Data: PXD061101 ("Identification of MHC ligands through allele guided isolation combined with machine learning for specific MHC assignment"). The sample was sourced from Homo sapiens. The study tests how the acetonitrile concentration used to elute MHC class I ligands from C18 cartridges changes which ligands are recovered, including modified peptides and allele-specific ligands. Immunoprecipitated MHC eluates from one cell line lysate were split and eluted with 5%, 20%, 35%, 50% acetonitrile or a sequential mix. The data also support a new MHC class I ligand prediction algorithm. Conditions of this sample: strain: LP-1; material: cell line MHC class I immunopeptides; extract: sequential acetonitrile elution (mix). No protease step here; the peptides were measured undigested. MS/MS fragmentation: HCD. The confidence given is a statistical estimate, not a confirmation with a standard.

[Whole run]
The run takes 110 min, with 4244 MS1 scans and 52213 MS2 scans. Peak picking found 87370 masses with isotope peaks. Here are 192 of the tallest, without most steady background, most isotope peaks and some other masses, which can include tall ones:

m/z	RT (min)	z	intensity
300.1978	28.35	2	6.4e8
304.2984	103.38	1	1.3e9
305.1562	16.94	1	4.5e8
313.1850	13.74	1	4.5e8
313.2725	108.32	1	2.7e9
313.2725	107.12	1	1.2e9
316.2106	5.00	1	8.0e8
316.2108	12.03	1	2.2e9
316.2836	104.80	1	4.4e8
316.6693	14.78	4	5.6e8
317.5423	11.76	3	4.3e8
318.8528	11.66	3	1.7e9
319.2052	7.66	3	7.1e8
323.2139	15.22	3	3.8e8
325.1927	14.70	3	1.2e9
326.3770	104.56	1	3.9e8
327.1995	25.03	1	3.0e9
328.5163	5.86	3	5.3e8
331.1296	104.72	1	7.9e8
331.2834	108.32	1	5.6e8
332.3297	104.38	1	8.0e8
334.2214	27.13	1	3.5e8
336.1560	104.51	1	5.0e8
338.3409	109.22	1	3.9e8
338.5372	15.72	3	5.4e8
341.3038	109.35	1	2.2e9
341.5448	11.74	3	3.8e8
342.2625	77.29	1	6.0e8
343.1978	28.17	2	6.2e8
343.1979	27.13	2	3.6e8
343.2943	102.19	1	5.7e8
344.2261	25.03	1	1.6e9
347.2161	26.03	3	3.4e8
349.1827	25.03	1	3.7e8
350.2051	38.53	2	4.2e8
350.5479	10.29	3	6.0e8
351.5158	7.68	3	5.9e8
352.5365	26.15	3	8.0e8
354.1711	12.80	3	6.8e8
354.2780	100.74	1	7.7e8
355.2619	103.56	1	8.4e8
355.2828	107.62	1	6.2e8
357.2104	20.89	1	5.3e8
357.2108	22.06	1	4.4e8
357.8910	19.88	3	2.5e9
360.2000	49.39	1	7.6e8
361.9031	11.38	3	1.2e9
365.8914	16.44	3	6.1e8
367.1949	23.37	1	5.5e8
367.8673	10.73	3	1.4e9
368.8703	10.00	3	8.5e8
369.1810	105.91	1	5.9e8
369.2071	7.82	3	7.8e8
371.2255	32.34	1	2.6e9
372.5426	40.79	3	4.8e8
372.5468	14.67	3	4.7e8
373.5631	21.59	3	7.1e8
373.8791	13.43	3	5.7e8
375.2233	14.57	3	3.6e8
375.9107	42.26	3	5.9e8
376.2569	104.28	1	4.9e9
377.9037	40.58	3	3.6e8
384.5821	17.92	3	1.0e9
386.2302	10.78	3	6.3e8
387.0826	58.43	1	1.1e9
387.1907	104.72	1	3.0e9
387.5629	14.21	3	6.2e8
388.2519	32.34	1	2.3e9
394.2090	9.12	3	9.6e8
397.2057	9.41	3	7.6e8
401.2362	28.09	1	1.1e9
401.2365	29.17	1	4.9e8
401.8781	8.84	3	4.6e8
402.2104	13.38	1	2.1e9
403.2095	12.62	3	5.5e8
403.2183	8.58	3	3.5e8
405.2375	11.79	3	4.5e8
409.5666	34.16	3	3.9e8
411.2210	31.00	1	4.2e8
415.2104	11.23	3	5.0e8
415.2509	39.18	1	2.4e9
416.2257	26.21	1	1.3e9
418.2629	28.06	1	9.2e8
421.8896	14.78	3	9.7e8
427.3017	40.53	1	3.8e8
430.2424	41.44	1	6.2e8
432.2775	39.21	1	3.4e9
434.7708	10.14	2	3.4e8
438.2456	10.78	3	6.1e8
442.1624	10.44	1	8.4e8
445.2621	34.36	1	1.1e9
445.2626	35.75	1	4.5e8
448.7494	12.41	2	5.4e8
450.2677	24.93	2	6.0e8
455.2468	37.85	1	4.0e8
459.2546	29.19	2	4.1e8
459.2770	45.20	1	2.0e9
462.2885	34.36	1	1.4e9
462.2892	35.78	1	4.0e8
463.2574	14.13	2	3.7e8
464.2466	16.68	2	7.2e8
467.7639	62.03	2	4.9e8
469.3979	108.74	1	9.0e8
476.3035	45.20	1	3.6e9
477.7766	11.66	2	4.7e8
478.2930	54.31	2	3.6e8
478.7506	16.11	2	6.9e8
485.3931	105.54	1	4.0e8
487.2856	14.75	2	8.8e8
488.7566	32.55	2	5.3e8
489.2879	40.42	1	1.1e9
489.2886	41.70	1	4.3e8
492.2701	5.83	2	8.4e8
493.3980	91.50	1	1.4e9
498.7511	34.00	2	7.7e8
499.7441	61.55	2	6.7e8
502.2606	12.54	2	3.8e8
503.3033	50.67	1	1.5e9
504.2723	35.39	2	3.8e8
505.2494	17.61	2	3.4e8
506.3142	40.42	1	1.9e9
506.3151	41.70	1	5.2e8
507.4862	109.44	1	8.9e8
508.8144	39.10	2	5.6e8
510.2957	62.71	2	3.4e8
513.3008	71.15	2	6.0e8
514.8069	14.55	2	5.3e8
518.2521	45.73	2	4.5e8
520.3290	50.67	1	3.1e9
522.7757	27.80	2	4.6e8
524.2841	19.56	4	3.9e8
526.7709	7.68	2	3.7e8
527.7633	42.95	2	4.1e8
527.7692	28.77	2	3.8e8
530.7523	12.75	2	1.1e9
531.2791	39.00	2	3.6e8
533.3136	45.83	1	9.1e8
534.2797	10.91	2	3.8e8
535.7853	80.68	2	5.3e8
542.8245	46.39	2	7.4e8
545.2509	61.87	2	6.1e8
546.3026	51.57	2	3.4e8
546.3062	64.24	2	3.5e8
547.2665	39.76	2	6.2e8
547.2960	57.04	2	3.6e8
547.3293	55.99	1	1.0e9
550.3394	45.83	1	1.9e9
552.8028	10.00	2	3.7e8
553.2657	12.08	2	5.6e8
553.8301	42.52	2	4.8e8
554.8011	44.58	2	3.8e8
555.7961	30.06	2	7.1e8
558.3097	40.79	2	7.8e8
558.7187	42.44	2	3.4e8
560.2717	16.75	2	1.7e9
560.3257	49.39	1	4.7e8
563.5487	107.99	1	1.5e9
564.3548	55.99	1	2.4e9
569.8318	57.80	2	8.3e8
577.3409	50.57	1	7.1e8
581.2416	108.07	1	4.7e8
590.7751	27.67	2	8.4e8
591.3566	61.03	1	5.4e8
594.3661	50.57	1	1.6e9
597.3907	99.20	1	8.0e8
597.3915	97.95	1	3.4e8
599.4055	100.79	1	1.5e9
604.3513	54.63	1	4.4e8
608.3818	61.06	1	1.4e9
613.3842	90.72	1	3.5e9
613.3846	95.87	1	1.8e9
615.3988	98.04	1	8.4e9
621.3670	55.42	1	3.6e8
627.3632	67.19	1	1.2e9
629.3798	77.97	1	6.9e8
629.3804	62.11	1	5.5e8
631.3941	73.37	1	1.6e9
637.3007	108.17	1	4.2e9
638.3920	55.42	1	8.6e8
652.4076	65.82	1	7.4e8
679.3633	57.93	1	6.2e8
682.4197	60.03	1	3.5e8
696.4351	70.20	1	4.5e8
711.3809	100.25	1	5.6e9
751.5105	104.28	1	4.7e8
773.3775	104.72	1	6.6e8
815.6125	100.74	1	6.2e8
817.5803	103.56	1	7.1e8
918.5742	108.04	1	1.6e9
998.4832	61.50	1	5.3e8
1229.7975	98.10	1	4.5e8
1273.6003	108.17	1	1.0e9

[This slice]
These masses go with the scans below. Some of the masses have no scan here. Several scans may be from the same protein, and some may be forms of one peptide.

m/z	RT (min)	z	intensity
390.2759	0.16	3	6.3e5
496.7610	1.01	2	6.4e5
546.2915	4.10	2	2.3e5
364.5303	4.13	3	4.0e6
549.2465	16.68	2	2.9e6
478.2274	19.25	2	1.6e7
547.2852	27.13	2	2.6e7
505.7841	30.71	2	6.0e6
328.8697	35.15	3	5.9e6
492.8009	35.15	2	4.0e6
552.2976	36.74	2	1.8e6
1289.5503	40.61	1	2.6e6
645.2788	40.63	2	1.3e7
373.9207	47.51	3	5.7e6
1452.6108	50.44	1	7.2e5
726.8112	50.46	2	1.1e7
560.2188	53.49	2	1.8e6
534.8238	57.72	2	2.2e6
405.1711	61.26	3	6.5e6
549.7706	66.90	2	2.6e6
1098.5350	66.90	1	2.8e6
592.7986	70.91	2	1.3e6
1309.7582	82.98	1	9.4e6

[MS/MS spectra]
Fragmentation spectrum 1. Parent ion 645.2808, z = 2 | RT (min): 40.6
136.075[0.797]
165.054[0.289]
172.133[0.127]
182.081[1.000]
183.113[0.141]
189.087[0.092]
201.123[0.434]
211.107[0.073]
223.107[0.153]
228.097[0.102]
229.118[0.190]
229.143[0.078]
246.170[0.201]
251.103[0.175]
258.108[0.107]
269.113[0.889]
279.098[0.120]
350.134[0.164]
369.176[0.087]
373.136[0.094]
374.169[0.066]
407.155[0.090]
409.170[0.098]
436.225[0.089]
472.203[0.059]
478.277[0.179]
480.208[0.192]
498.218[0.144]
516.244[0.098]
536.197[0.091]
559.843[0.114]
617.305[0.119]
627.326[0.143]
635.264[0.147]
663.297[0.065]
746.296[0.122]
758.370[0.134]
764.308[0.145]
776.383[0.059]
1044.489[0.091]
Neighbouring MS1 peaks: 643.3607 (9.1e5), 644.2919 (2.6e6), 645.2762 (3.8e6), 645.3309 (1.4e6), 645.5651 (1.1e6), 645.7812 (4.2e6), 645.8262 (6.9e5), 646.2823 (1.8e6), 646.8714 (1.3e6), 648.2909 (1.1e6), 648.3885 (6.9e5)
Candidates, best first:
  EVYDQEVGTSY	firm
Protein: Melanotransferrin (MELTF, P08582)
Peak assignments:
  136.075 Y immonium
  182.081 y1
  189.087 internal-TS
  201.123 a2
  211.107 b2-H2O
  229.118 b2
  251.103 y2-H2O
  258.108 internal-QE
  269.113 y2
  279.098 internal-YD
  373.136 internal-DQE
  374.169 b3-H2O
  407.155 internal-YDQ
  409.170 y4-H2O
  472.203 internal-DQEV
  536.197 internal-YDQE
  635.264 b5
  746.296 b6-H2O
  764.308 b6

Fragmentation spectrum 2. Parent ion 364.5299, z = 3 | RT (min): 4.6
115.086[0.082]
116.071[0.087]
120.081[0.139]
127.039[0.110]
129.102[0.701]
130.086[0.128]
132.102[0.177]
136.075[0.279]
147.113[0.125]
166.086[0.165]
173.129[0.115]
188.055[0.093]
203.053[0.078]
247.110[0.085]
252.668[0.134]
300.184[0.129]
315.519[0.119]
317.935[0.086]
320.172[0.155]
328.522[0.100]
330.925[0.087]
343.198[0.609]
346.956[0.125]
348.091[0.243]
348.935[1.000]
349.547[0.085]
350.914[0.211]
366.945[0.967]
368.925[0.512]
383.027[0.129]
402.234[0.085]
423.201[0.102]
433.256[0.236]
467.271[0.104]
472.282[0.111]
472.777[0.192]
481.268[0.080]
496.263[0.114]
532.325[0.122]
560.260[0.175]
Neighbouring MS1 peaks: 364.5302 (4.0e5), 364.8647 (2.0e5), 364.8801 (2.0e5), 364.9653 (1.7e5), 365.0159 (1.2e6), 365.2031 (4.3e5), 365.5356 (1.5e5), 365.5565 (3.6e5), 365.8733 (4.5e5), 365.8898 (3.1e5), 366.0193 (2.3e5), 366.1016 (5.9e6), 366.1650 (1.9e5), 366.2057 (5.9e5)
Candidates, best first:
  YRLVHRTM(ox)	good
Protein: Rhophilin-1 (RHPN1, Q8TCX5)
Peak assignments:
  136.075 Y immonium
  320.172 b2
  343.198 precursor-CH4SO(3+)
  423.201 y3
  433.256 b3
  496.263 y4-CH4SO
  532.325 b4
  560.260 y4

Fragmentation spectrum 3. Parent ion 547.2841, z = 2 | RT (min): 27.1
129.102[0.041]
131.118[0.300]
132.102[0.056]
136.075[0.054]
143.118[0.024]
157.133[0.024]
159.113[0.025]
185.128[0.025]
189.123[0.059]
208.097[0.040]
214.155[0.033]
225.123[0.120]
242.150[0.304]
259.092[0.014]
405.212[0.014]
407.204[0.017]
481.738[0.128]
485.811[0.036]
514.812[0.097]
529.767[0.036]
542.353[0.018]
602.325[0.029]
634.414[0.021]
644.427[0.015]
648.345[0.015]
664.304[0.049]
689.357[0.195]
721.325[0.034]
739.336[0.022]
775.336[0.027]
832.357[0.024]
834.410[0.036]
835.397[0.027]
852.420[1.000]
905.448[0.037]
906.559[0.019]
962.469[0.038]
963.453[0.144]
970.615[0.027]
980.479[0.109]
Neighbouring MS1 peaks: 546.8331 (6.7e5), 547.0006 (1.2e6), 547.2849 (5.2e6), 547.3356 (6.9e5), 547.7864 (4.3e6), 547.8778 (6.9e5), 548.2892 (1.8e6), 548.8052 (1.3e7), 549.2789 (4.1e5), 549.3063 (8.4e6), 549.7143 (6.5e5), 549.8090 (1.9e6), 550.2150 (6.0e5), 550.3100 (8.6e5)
Candidates, best first:
  LQYSRQEGL	firm
Protein: Cell cycle and apoptosis regulator protein 2 (CCAR2, Q8N163)
Peak assignments:
  132.102 y1
  136.075 Y immonium
  189.123 y2
  214.155 a2
  225.123 b2-NH3
  242.150 b2
  405.212 b3
  407.204 internal-YSR
  481.738 b8(2+)
  602.325 y5
  648.345 b5
  689.357 y6
  834.410 y7-H2O
  835.397 y7-NH3
  852.420 y7
  905.448 b7
  962.469 b8
  963.453 y8-NH3
  980.479 y8

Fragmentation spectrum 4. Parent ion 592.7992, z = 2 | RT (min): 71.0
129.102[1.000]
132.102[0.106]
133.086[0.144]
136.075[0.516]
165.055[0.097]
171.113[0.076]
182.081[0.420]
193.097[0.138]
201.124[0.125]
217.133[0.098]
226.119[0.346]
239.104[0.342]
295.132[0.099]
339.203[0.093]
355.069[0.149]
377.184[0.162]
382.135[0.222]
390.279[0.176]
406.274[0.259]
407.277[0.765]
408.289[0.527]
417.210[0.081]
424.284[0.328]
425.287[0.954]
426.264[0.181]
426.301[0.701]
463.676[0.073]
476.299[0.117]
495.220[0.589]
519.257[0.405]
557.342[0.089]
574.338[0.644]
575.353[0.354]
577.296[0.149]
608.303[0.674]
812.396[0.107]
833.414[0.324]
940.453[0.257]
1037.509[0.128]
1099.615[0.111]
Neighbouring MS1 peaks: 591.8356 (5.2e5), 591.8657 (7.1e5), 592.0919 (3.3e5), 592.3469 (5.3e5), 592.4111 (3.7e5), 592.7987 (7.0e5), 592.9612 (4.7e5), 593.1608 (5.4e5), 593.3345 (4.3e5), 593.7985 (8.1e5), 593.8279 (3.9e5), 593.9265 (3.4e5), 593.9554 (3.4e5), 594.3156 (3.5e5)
Candidates, best first:
  DEHLIPQLGY	firm
Protein: Bromodomain and WD repeat-containing protein 1 (BRWD1, Q9NSI6)
Peak assignments:
  136.075 Y immonium
  182.081 y1
  239.104 y2
  339.203 internal-IPQ
  382.135 b3
  417.210 b7(2+)
  495.220 b4
  577.296 y5
  608.303 b5
  833.414 b7

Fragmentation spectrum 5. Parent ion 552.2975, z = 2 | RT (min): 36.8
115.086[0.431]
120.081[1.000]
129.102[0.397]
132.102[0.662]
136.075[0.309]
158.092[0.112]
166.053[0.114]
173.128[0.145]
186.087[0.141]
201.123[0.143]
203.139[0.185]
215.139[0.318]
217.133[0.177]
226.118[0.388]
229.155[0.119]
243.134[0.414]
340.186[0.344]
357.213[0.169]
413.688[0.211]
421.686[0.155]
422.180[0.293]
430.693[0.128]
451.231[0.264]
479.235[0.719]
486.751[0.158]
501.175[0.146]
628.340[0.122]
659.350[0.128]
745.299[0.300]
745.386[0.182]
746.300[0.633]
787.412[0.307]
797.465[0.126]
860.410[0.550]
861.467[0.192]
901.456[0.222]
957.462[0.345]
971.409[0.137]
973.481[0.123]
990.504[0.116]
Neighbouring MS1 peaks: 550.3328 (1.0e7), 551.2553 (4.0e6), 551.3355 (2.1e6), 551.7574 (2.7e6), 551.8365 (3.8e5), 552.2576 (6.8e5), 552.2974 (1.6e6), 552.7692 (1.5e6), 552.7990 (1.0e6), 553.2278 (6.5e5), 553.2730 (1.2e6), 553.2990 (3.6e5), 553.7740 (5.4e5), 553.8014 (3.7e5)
Candidates, best first:
  LEM(ox)RLQNAL	firm
Protein: Nuclear mitotic apparatus protein 1 (NUMA1, Q14980)
Peak assignments:
  132.102 y1
  203.139 y2
  215.139 a2
  243.134 b2
  451.231 b7(2+)
  486.751 b8(2+)
  659.350 b5
  787.412 b6
  797.465 y7-CH4SO
  861.467 y7
  901.456 b7
  973.481 y8-NH3
  990.504 y8

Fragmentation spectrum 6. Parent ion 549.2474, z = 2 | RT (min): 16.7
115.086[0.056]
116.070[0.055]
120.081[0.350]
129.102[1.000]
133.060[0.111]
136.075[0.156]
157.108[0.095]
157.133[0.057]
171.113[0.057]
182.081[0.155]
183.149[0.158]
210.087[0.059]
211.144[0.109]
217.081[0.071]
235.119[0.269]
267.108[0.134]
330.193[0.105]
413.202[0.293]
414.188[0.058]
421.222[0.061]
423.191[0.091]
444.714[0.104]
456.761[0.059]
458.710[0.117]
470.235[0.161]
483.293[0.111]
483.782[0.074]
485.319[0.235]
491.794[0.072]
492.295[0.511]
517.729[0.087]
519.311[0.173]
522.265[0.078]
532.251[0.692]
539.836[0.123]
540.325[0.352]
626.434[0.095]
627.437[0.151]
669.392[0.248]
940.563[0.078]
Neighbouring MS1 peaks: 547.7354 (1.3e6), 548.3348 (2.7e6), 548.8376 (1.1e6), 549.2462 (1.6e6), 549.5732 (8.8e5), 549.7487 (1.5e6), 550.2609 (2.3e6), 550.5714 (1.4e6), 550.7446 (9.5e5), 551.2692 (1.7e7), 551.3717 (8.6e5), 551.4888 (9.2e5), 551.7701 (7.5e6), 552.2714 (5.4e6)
Candidates, best first:
  HESKFTDAY	good
Protein: Histone-lysine N-methyltransferase SETD1B (SETD1B, Q9UPS6)
Peak assignments:
  120.081 F immonium
  136.075 Y immonium
  182.081 y1
  267.108 b2
  414.188 b7-H2O(2+)
  423.191 b7(2+)
  458.710 b8(2+)

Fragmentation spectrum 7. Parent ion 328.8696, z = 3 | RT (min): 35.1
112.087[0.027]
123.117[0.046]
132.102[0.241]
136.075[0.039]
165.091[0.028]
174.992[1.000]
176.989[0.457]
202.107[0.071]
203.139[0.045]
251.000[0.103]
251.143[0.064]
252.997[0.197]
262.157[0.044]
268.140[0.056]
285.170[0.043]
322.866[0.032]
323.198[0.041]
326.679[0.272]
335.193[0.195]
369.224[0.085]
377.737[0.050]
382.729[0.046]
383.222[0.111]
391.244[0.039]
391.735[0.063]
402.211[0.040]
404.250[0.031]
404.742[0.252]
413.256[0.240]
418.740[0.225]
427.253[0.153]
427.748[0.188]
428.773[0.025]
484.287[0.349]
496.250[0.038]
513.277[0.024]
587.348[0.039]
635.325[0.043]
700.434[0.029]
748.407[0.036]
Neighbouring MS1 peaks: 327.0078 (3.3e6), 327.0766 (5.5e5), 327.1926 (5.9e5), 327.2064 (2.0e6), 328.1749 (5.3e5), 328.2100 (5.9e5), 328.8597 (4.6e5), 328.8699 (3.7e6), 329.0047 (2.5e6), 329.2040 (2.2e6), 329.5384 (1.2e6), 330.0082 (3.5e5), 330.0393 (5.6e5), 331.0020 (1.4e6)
Candidates, best first:
  QRIDRLAL	firm
Protein: Nuclear mitotic apparatus protein 1 (NUMA1, Q14980)
Peak assignments:
  112.087 R-NH3 immonium
  132.102 y1
  203.139 y2
  268.140 b2-NH3
  285.170 b2
  322.866 precursor-H2O(3+)
  326.679 b5-NH3(2+)
  335.193 b5(2+)
  382.729 b6-H2O(2+)
  383.222 b6-NH3(2+)
  391.735 b6(2+)
  418.740 b7-NH3(2+)
  427.253 b7(2+)
  428.773 y7(2+)
  496.250 b4-NH3
  513.277 b4
  587.348 y5
  700.434 y6

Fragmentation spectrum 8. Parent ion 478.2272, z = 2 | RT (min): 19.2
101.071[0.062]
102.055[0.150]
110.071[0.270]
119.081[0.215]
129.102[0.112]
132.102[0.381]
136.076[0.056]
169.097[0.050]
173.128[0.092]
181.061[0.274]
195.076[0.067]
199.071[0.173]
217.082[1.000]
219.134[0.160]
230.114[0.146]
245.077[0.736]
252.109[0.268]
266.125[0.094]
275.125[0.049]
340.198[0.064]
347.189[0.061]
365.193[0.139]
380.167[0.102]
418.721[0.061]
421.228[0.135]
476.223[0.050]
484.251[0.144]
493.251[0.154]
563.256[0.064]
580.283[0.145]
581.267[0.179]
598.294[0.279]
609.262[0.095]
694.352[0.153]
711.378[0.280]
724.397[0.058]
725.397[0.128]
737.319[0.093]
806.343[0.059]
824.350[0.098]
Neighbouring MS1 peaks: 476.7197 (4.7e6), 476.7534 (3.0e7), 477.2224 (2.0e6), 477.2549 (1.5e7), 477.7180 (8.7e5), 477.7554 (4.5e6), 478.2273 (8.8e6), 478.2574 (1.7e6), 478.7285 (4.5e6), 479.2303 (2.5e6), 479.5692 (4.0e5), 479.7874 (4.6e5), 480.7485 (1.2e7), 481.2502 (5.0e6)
Candidates, best first:
  DEINHQSL	firm
Protein: Serine protease FAM111B (FAM111B, Q6SJ93)
Peak assignments:
  101.071 Q immonium
  102.055 E immonium
  110.071 H immonium
  132.102 y1
  217.082 a2
  219.134 y2
  245.077 b2
  252.109 internal-NH
  266.125 internal-HQ
  347.189 y3
  365.193 internal-INH
  380.167 internal-NHQ
  484.251 y4
  493.251 internal-INHQ
  580.283 y5-H2O
  581.267 y5-NH3
  598.294 y5
  609.262 b5
  694.352 y6-NH3
  711.378 y6
  737.319 b6
  806.343 b7-H2O
  824.350 b7

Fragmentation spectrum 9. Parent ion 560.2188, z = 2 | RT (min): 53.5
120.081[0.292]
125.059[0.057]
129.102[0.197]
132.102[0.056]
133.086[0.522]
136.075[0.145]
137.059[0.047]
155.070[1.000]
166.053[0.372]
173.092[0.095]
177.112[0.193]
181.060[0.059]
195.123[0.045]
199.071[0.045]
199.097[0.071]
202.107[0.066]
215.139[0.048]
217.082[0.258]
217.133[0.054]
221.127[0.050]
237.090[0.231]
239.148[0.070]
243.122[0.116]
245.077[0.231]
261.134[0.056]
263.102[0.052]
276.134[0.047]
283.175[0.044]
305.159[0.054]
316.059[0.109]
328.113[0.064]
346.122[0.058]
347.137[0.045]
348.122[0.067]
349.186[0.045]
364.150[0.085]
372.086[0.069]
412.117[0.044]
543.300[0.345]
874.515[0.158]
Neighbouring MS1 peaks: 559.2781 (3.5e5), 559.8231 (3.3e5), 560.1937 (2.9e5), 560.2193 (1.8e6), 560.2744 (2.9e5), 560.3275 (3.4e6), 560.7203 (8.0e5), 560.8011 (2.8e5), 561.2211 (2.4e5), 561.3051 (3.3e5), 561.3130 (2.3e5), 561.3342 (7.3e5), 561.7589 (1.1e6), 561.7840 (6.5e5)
Candidates, best first:
  DETFDFQAM(ox)	firm
Protein: Cytoplasmic dynein 1 heavy chain 1 (DYNC1H1, Q14204)
Peak assignments:
  120.081 F immonium
  166.053 y1
  173.092 y2-CH4SO
  217.082 a2
  237.090 y2
  245.077 b2
  328.113 b3-H2O
  346.122 b3
  347.137 y3-H2O
  348.122 y3-NH3
  364.150 internal-TFD

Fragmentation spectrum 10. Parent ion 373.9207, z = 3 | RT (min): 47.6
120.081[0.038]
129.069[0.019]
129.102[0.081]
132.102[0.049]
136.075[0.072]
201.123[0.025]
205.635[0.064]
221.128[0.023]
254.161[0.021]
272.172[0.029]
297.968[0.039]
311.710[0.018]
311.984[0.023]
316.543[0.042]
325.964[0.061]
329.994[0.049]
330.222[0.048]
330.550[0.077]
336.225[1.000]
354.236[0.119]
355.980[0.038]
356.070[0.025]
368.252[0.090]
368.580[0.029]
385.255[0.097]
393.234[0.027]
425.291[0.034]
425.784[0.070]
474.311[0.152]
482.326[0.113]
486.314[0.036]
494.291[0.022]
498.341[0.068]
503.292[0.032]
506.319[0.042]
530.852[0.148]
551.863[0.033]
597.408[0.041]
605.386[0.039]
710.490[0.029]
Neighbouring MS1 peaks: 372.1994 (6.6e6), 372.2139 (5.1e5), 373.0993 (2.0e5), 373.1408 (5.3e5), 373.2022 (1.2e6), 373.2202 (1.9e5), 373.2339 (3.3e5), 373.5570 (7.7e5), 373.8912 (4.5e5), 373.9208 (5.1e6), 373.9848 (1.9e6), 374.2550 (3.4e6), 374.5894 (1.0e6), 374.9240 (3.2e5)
Candidates, best first:
  RPRLVLPRL	firm
Protein: Polycystin-1 (PKD1, P98161)
Peak assignments:
  132.102 y1
  205.635 b3(2+)
  254.161 b2
  311.710 b5(2+)
  368.252 b6(2+)
  385.255 y3
  393.234 b3-NH3
  482.326 y8(2+)
  486.314 b8-NH3(2+)
  498.341 y4
  506.319 b4-NH3
  597.408 y5
  605.386 b5-NH3
  710.490 y6

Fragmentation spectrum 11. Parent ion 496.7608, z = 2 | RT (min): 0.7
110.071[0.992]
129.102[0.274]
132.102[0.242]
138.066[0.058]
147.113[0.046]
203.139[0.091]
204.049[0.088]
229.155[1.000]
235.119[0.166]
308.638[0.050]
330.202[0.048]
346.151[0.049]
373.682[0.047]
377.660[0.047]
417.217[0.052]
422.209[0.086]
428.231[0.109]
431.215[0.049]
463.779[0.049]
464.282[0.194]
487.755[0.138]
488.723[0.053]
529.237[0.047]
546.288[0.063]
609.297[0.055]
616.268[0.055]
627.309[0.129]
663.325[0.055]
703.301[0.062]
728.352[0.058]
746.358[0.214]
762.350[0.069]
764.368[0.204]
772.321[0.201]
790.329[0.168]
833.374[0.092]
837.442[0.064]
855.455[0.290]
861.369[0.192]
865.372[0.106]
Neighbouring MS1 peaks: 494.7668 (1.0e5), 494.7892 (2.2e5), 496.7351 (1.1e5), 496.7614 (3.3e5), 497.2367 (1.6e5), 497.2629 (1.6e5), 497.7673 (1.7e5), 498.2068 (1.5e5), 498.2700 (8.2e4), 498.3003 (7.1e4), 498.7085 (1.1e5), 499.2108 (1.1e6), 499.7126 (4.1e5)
Candidates, best first:
  HPEKGNTPL	firm
Protein: ARF GTPase-activating protein GIT2 (GIT2, Q14161)
Peak assignments:
  110.071 H immonium
  132.102 y1
  229.155 y2
  235.119 b2
  330.202 y3
  346.151 b3-H2O
  373.682 b7-H2O(2+)
  422.209 b8-H2O(2+)
  428.231 y8(2+)
  431.215 b8(2+)
  487.755 precursor-H2O(2+)
  627.309 internal-PEKGNT
  663.325 b6
  746.358 b7-H2O
  764.368 b7
  837.442 y8-H2O
  855.455 y8

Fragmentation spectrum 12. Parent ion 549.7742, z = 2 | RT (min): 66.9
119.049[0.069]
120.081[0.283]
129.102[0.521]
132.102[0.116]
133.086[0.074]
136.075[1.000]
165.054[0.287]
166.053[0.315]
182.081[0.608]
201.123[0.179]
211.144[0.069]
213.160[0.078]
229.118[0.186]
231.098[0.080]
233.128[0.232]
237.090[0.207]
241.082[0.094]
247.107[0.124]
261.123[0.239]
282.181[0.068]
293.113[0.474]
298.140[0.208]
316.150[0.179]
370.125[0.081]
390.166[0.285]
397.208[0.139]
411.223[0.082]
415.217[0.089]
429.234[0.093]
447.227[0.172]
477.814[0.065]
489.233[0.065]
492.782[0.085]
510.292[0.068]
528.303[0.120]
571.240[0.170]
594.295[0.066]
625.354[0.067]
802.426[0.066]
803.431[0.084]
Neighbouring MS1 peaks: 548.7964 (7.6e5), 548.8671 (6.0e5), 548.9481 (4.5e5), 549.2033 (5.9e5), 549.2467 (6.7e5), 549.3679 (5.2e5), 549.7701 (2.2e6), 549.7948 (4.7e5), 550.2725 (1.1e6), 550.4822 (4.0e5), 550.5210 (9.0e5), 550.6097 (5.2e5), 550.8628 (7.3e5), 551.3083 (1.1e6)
Candidates, best first:
  VESVLPYEY	good
Protein: Transmembrane 9 superfamily member 2 (TM9SF2, Q99805)
Peak assignments:
  136.075 Y immonium
  182.081 y1
  201.123 a2
  211.144 internal-LP
  213.160 internal-VL
  229.118 b2
  233.128 internal-PY-CO
  261.123 internal-PY
  293.113 y2-H2O
  298.140 b3-H2O
  316.150 b3
  390.166 internal-PYE
  397.208 b4-H2O
  415.217 b4
  429.234 internal-ESVL
  510.292 b5-H2O
  528.303 b5
  571.240 y4
  625.354 b6

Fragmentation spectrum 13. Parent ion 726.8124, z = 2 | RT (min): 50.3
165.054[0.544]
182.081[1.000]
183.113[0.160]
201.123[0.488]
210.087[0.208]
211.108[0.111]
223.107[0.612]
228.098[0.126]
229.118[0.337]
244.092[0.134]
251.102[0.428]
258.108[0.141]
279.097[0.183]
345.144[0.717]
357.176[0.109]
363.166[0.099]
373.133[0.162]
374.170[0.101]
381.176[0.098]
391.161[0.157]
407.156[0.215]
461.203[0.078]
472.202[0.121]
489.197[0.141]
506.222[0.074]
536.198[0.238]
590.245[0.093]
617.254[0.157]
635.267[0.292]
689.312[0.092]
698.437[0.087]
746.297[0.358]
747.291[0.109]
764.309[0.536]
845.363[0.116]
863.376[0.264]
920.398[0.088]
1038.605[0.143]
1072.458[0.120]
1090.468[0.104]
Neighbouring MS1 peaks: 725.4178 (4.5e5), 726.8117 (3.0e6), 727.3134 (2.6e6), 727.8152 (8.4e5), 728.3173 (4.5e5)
Against scan 1, the neutral mass is about 163.06 Da heavier. Recurring here: scan 1's b2, b5, b6 and y1.
Candidates, best first:
  EVYDQEVGTSYY	firm
Protein: Melanotransferrin (MELTF, P08582)
Peak assignments:
  182.081 y1
  201.123 a2
  211.108 b2-H2O
  223.107 internal-SY-CO
  229.118 b2
  244.092 internal-DQ
  251.102 internal-SY
  258.108 internal-QE
  279.097 internal-YD
  345.144 y2
  357.176 internal-QEV
  373.133 internal-DQE
  374.170 b3-H2O
  407.156 internal-YDQ
  472.202 internal-DQEV
  489.197 b4-H2O
  506.222 internal-VYDQ
  536.198 internal-YDQE
  590.245 y5
  617.254 b5-H2O
  635.267 b5
  689.312 y6
  746.297 b6-H2O
  764.309 b6
  845.363 b7-H2O
  863.376 b7
  920.398 b8
  1090.468 b10-H2O

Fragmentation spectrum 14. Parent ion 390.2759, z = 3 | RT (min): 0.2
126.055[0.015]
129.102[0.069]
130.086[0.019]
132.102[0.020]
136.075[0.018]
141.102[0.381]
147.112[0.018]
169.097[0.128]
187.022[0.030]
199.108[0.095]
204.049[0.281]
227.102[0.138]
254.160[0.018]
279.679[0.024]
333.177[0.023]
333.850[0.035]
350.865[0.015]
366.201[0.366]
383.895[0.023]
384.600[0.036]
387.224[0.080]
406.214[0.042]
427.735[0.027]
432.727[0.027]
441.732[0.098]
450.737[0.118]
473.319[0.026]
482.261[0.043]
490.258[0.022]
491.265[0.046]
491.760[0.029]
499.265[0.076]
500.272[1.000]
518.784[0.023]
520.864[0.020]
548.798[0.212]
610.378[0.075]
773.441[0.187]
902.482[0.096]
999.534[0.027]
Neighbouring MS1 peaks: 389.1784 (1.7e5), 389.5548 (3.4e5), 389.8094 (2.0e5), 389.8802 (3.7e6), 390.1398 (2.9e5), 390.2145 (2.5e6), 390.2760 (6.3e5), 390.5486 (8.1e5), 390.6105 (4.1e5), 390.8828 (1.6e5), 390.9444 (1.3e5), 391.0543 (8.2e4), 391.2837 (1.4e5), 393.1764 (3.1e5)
Candidates, best first:
  KVLQKKAILK	tentative
Protein: Serine/threonine-protein kinase Sgk1 (SGK1, O00141), if the peptide is right
Peak assignments:
  129.102 y1-H2O
  130.086 y1-NH3
  147.112 y1
  384.600 precursor-NH3(3+)
  520.864 y9(2+)
Another precursor seems to contribute: APPEYHRKAV (3+, m/z 389.88): b2 169.097, y4 473.319, y5 610.378, y6 773.441, y7 902.482, y8 999.534

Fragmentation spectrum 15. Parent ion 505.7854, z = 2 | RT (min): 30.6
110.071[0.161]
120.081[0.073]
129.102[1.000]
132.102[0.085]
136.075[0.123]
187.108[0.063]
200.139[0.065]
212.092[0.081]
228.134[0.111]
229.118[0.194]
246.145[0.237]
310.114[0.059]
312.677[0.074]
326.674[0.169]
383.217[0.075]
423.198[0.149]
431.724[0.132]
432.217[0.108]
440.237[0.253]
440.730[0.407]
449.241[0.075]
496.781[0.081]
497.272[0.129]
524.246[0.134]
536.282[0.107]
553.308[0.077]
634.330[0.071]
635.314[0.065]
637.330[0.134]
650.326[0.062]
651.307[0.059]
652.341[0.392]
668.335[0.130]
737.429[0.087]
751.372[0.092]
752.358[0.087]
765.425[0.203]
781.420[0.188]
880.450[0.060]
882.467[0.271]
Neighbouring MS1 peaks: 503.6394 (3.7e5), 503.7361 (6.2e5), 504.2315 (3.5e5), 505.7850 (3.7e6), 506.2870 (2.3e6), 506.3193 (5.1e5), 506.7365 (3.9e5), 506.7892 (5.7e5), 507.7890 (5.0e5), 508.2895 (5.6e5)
Candidates, best first:
  KTIDGHINL	firm
Protein: Serine protease FAM111B (FAM111B, Q6SJ93)
Peak assignments:
  110.071 H immonium
  132.102 y1
  228.134 y2-H2O
  229.118 y2-NH3
  246.145 y2
  310.114 internal-DGH
  326.674 b6(2+)
  383.217 b7(2+)
  423.198 internal-IDGH
  431.724 b8-NH3(2+)
  440.237 b8(2+)
  496.781 precursor-H2O(2+)
  497.272 precursor-NH3(2+)
  536.282 y5-NH3
  553.308 y5
  634.330 b6-H2O
  635.314 b6-NH3
  650.326 y6-H2O
  651.307 y6-NH3
  652.341 b6
  668.335 y6
  737.429 a7
  765.425 b7
  781.420 y7
  882.467 y8

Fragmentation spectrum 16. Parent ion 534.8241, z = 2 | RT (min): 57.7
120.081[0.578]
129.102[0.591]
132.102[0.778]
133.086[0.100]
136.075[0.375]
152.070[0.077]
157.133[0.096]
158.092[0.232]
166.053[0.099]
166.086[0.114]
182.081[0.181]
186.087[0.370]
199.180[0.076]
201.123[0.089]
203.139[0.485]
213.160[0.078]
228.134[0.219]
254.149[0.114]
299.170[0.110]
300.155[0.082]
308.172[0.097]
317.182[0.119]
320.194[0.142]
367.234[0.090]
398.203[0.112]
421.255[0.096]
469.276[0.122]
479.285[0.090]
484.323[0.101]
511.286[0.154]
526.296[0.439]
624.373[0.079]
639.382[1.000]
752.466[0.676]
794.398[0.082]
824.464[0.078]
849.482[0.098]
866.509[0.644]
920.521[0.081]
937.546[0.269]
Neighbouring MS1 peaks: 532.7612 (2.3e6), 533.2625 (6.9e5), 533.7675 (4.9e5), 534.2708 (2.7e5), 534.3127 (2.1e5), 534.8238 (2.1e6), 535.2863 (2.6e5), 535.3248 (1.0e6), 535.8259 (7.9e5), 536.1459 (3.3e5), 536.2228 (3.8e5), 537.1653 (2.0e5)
Candidates, best first:
  KPSNVLINAL	good
Protein: Dual specificity mitogen-activated protein kinase kinase 6 (MAP2K6, P52564)
Peak assignments:
  132.102 y1
  158.092 internal-NA-CO
  186.087 internal-NA
  203.139 y2
  213.160 internal-VL
  228.134 internal-IN
  299.170 y3-H2O
  300.155 y3-NH3
  317.182 y3
  320.194 b6(2+)
  398.203 internal-PSNV
  469.276 b9(2+)
  511.286 internal-PSNVL
  526.296 b5
  624.373 internal-PSNVLI
  639.382 b6
  752.466 b7
  849.482 b8-NH3
  866.509 b8
  920.521 b9-NH3
  937.546 b9

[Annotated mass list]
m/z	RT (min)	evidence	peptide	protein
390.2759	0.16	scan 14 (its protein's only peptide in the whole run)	KVLQKKAILK (uncertain)	SGK1, if the peptide is right (rests on one peptide)
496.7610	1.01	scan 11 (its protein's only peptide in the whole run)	HPEKGNTPL	GIT2 (rests on one peptide)
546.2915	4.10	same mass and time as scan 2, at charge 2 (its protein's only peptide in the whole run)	YRLVHRTM(ox)	RHPN1 (rests on one peptide)
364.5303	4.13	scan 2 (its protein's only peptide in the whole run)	YRLVHRTM(ox)	RHPN1 (rests on one peptide)
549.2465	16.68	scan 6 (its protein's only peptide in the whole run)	HESKFTDAY	SETD1B (rests on one peptide)
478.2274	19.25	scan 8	DEINHQSL	FAM111B
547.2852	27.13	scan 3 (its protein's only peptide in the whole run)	LQYSRQEGL	CCAR2 (rests on one peptide)
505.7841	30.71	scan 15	KTIDGHINL	FAM111B
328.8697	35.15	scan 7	QRIDRLAL	NUMA1
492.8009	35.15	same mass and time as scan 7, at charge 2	QRIDRLAL	NUMA1
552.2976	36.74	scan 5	LEM(ox)RLQNAL	NUMA1
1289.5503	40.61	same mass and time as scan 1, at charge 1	EVYDQEVGTSY	MELTF
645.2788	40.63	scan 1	EVYDQEVGTSY	MELTF
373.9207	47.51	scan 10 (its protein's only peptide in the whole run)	RPRLVLPRL	PKD1 (rests on one peptide)
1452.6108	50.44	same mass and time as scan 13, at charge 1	EVYDQEVGTSYY	MELTF
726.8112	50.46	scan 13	EVYDQEVGTSYY	MELTF
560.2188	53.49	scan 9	DETFDFQAM(ox)	DYNC1H1
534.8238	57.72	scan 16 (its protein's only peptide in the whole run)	KPSNVLINAL	MAP2K6 (rests on one peptide)
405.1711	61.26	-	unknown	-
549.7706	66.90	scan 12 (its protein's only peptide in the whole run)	VESVLPYEY	TM9SF2 (rests on one peptide)
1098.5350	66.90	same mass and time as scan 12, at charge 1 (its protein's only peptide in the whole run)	VESVLPYEY	TM9SF2 (rests on one peptide)
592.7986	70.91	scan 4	DEHLIPQLGY	BRWD1
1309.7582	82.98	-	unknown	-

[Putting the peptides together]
- Scans 1 and 13: 2 peptides of Melanotransferrin (MELTF, P08582). These scans cover residues 97-108 of its 738 residues.
- Scans 5 and 7: 2 peptides of Nuclear mitotic apparatus protein 1 (NUMA1, Q14980). These scans cover residues 256-263 and 1030-1038 of its 2115 residues.
- Scans 8 and 15: 2 peptides of Serine protease FAM111B (FAM111B, Q6SJ93). These scans cover residues 135-143 and 291-298 of its 734 residues.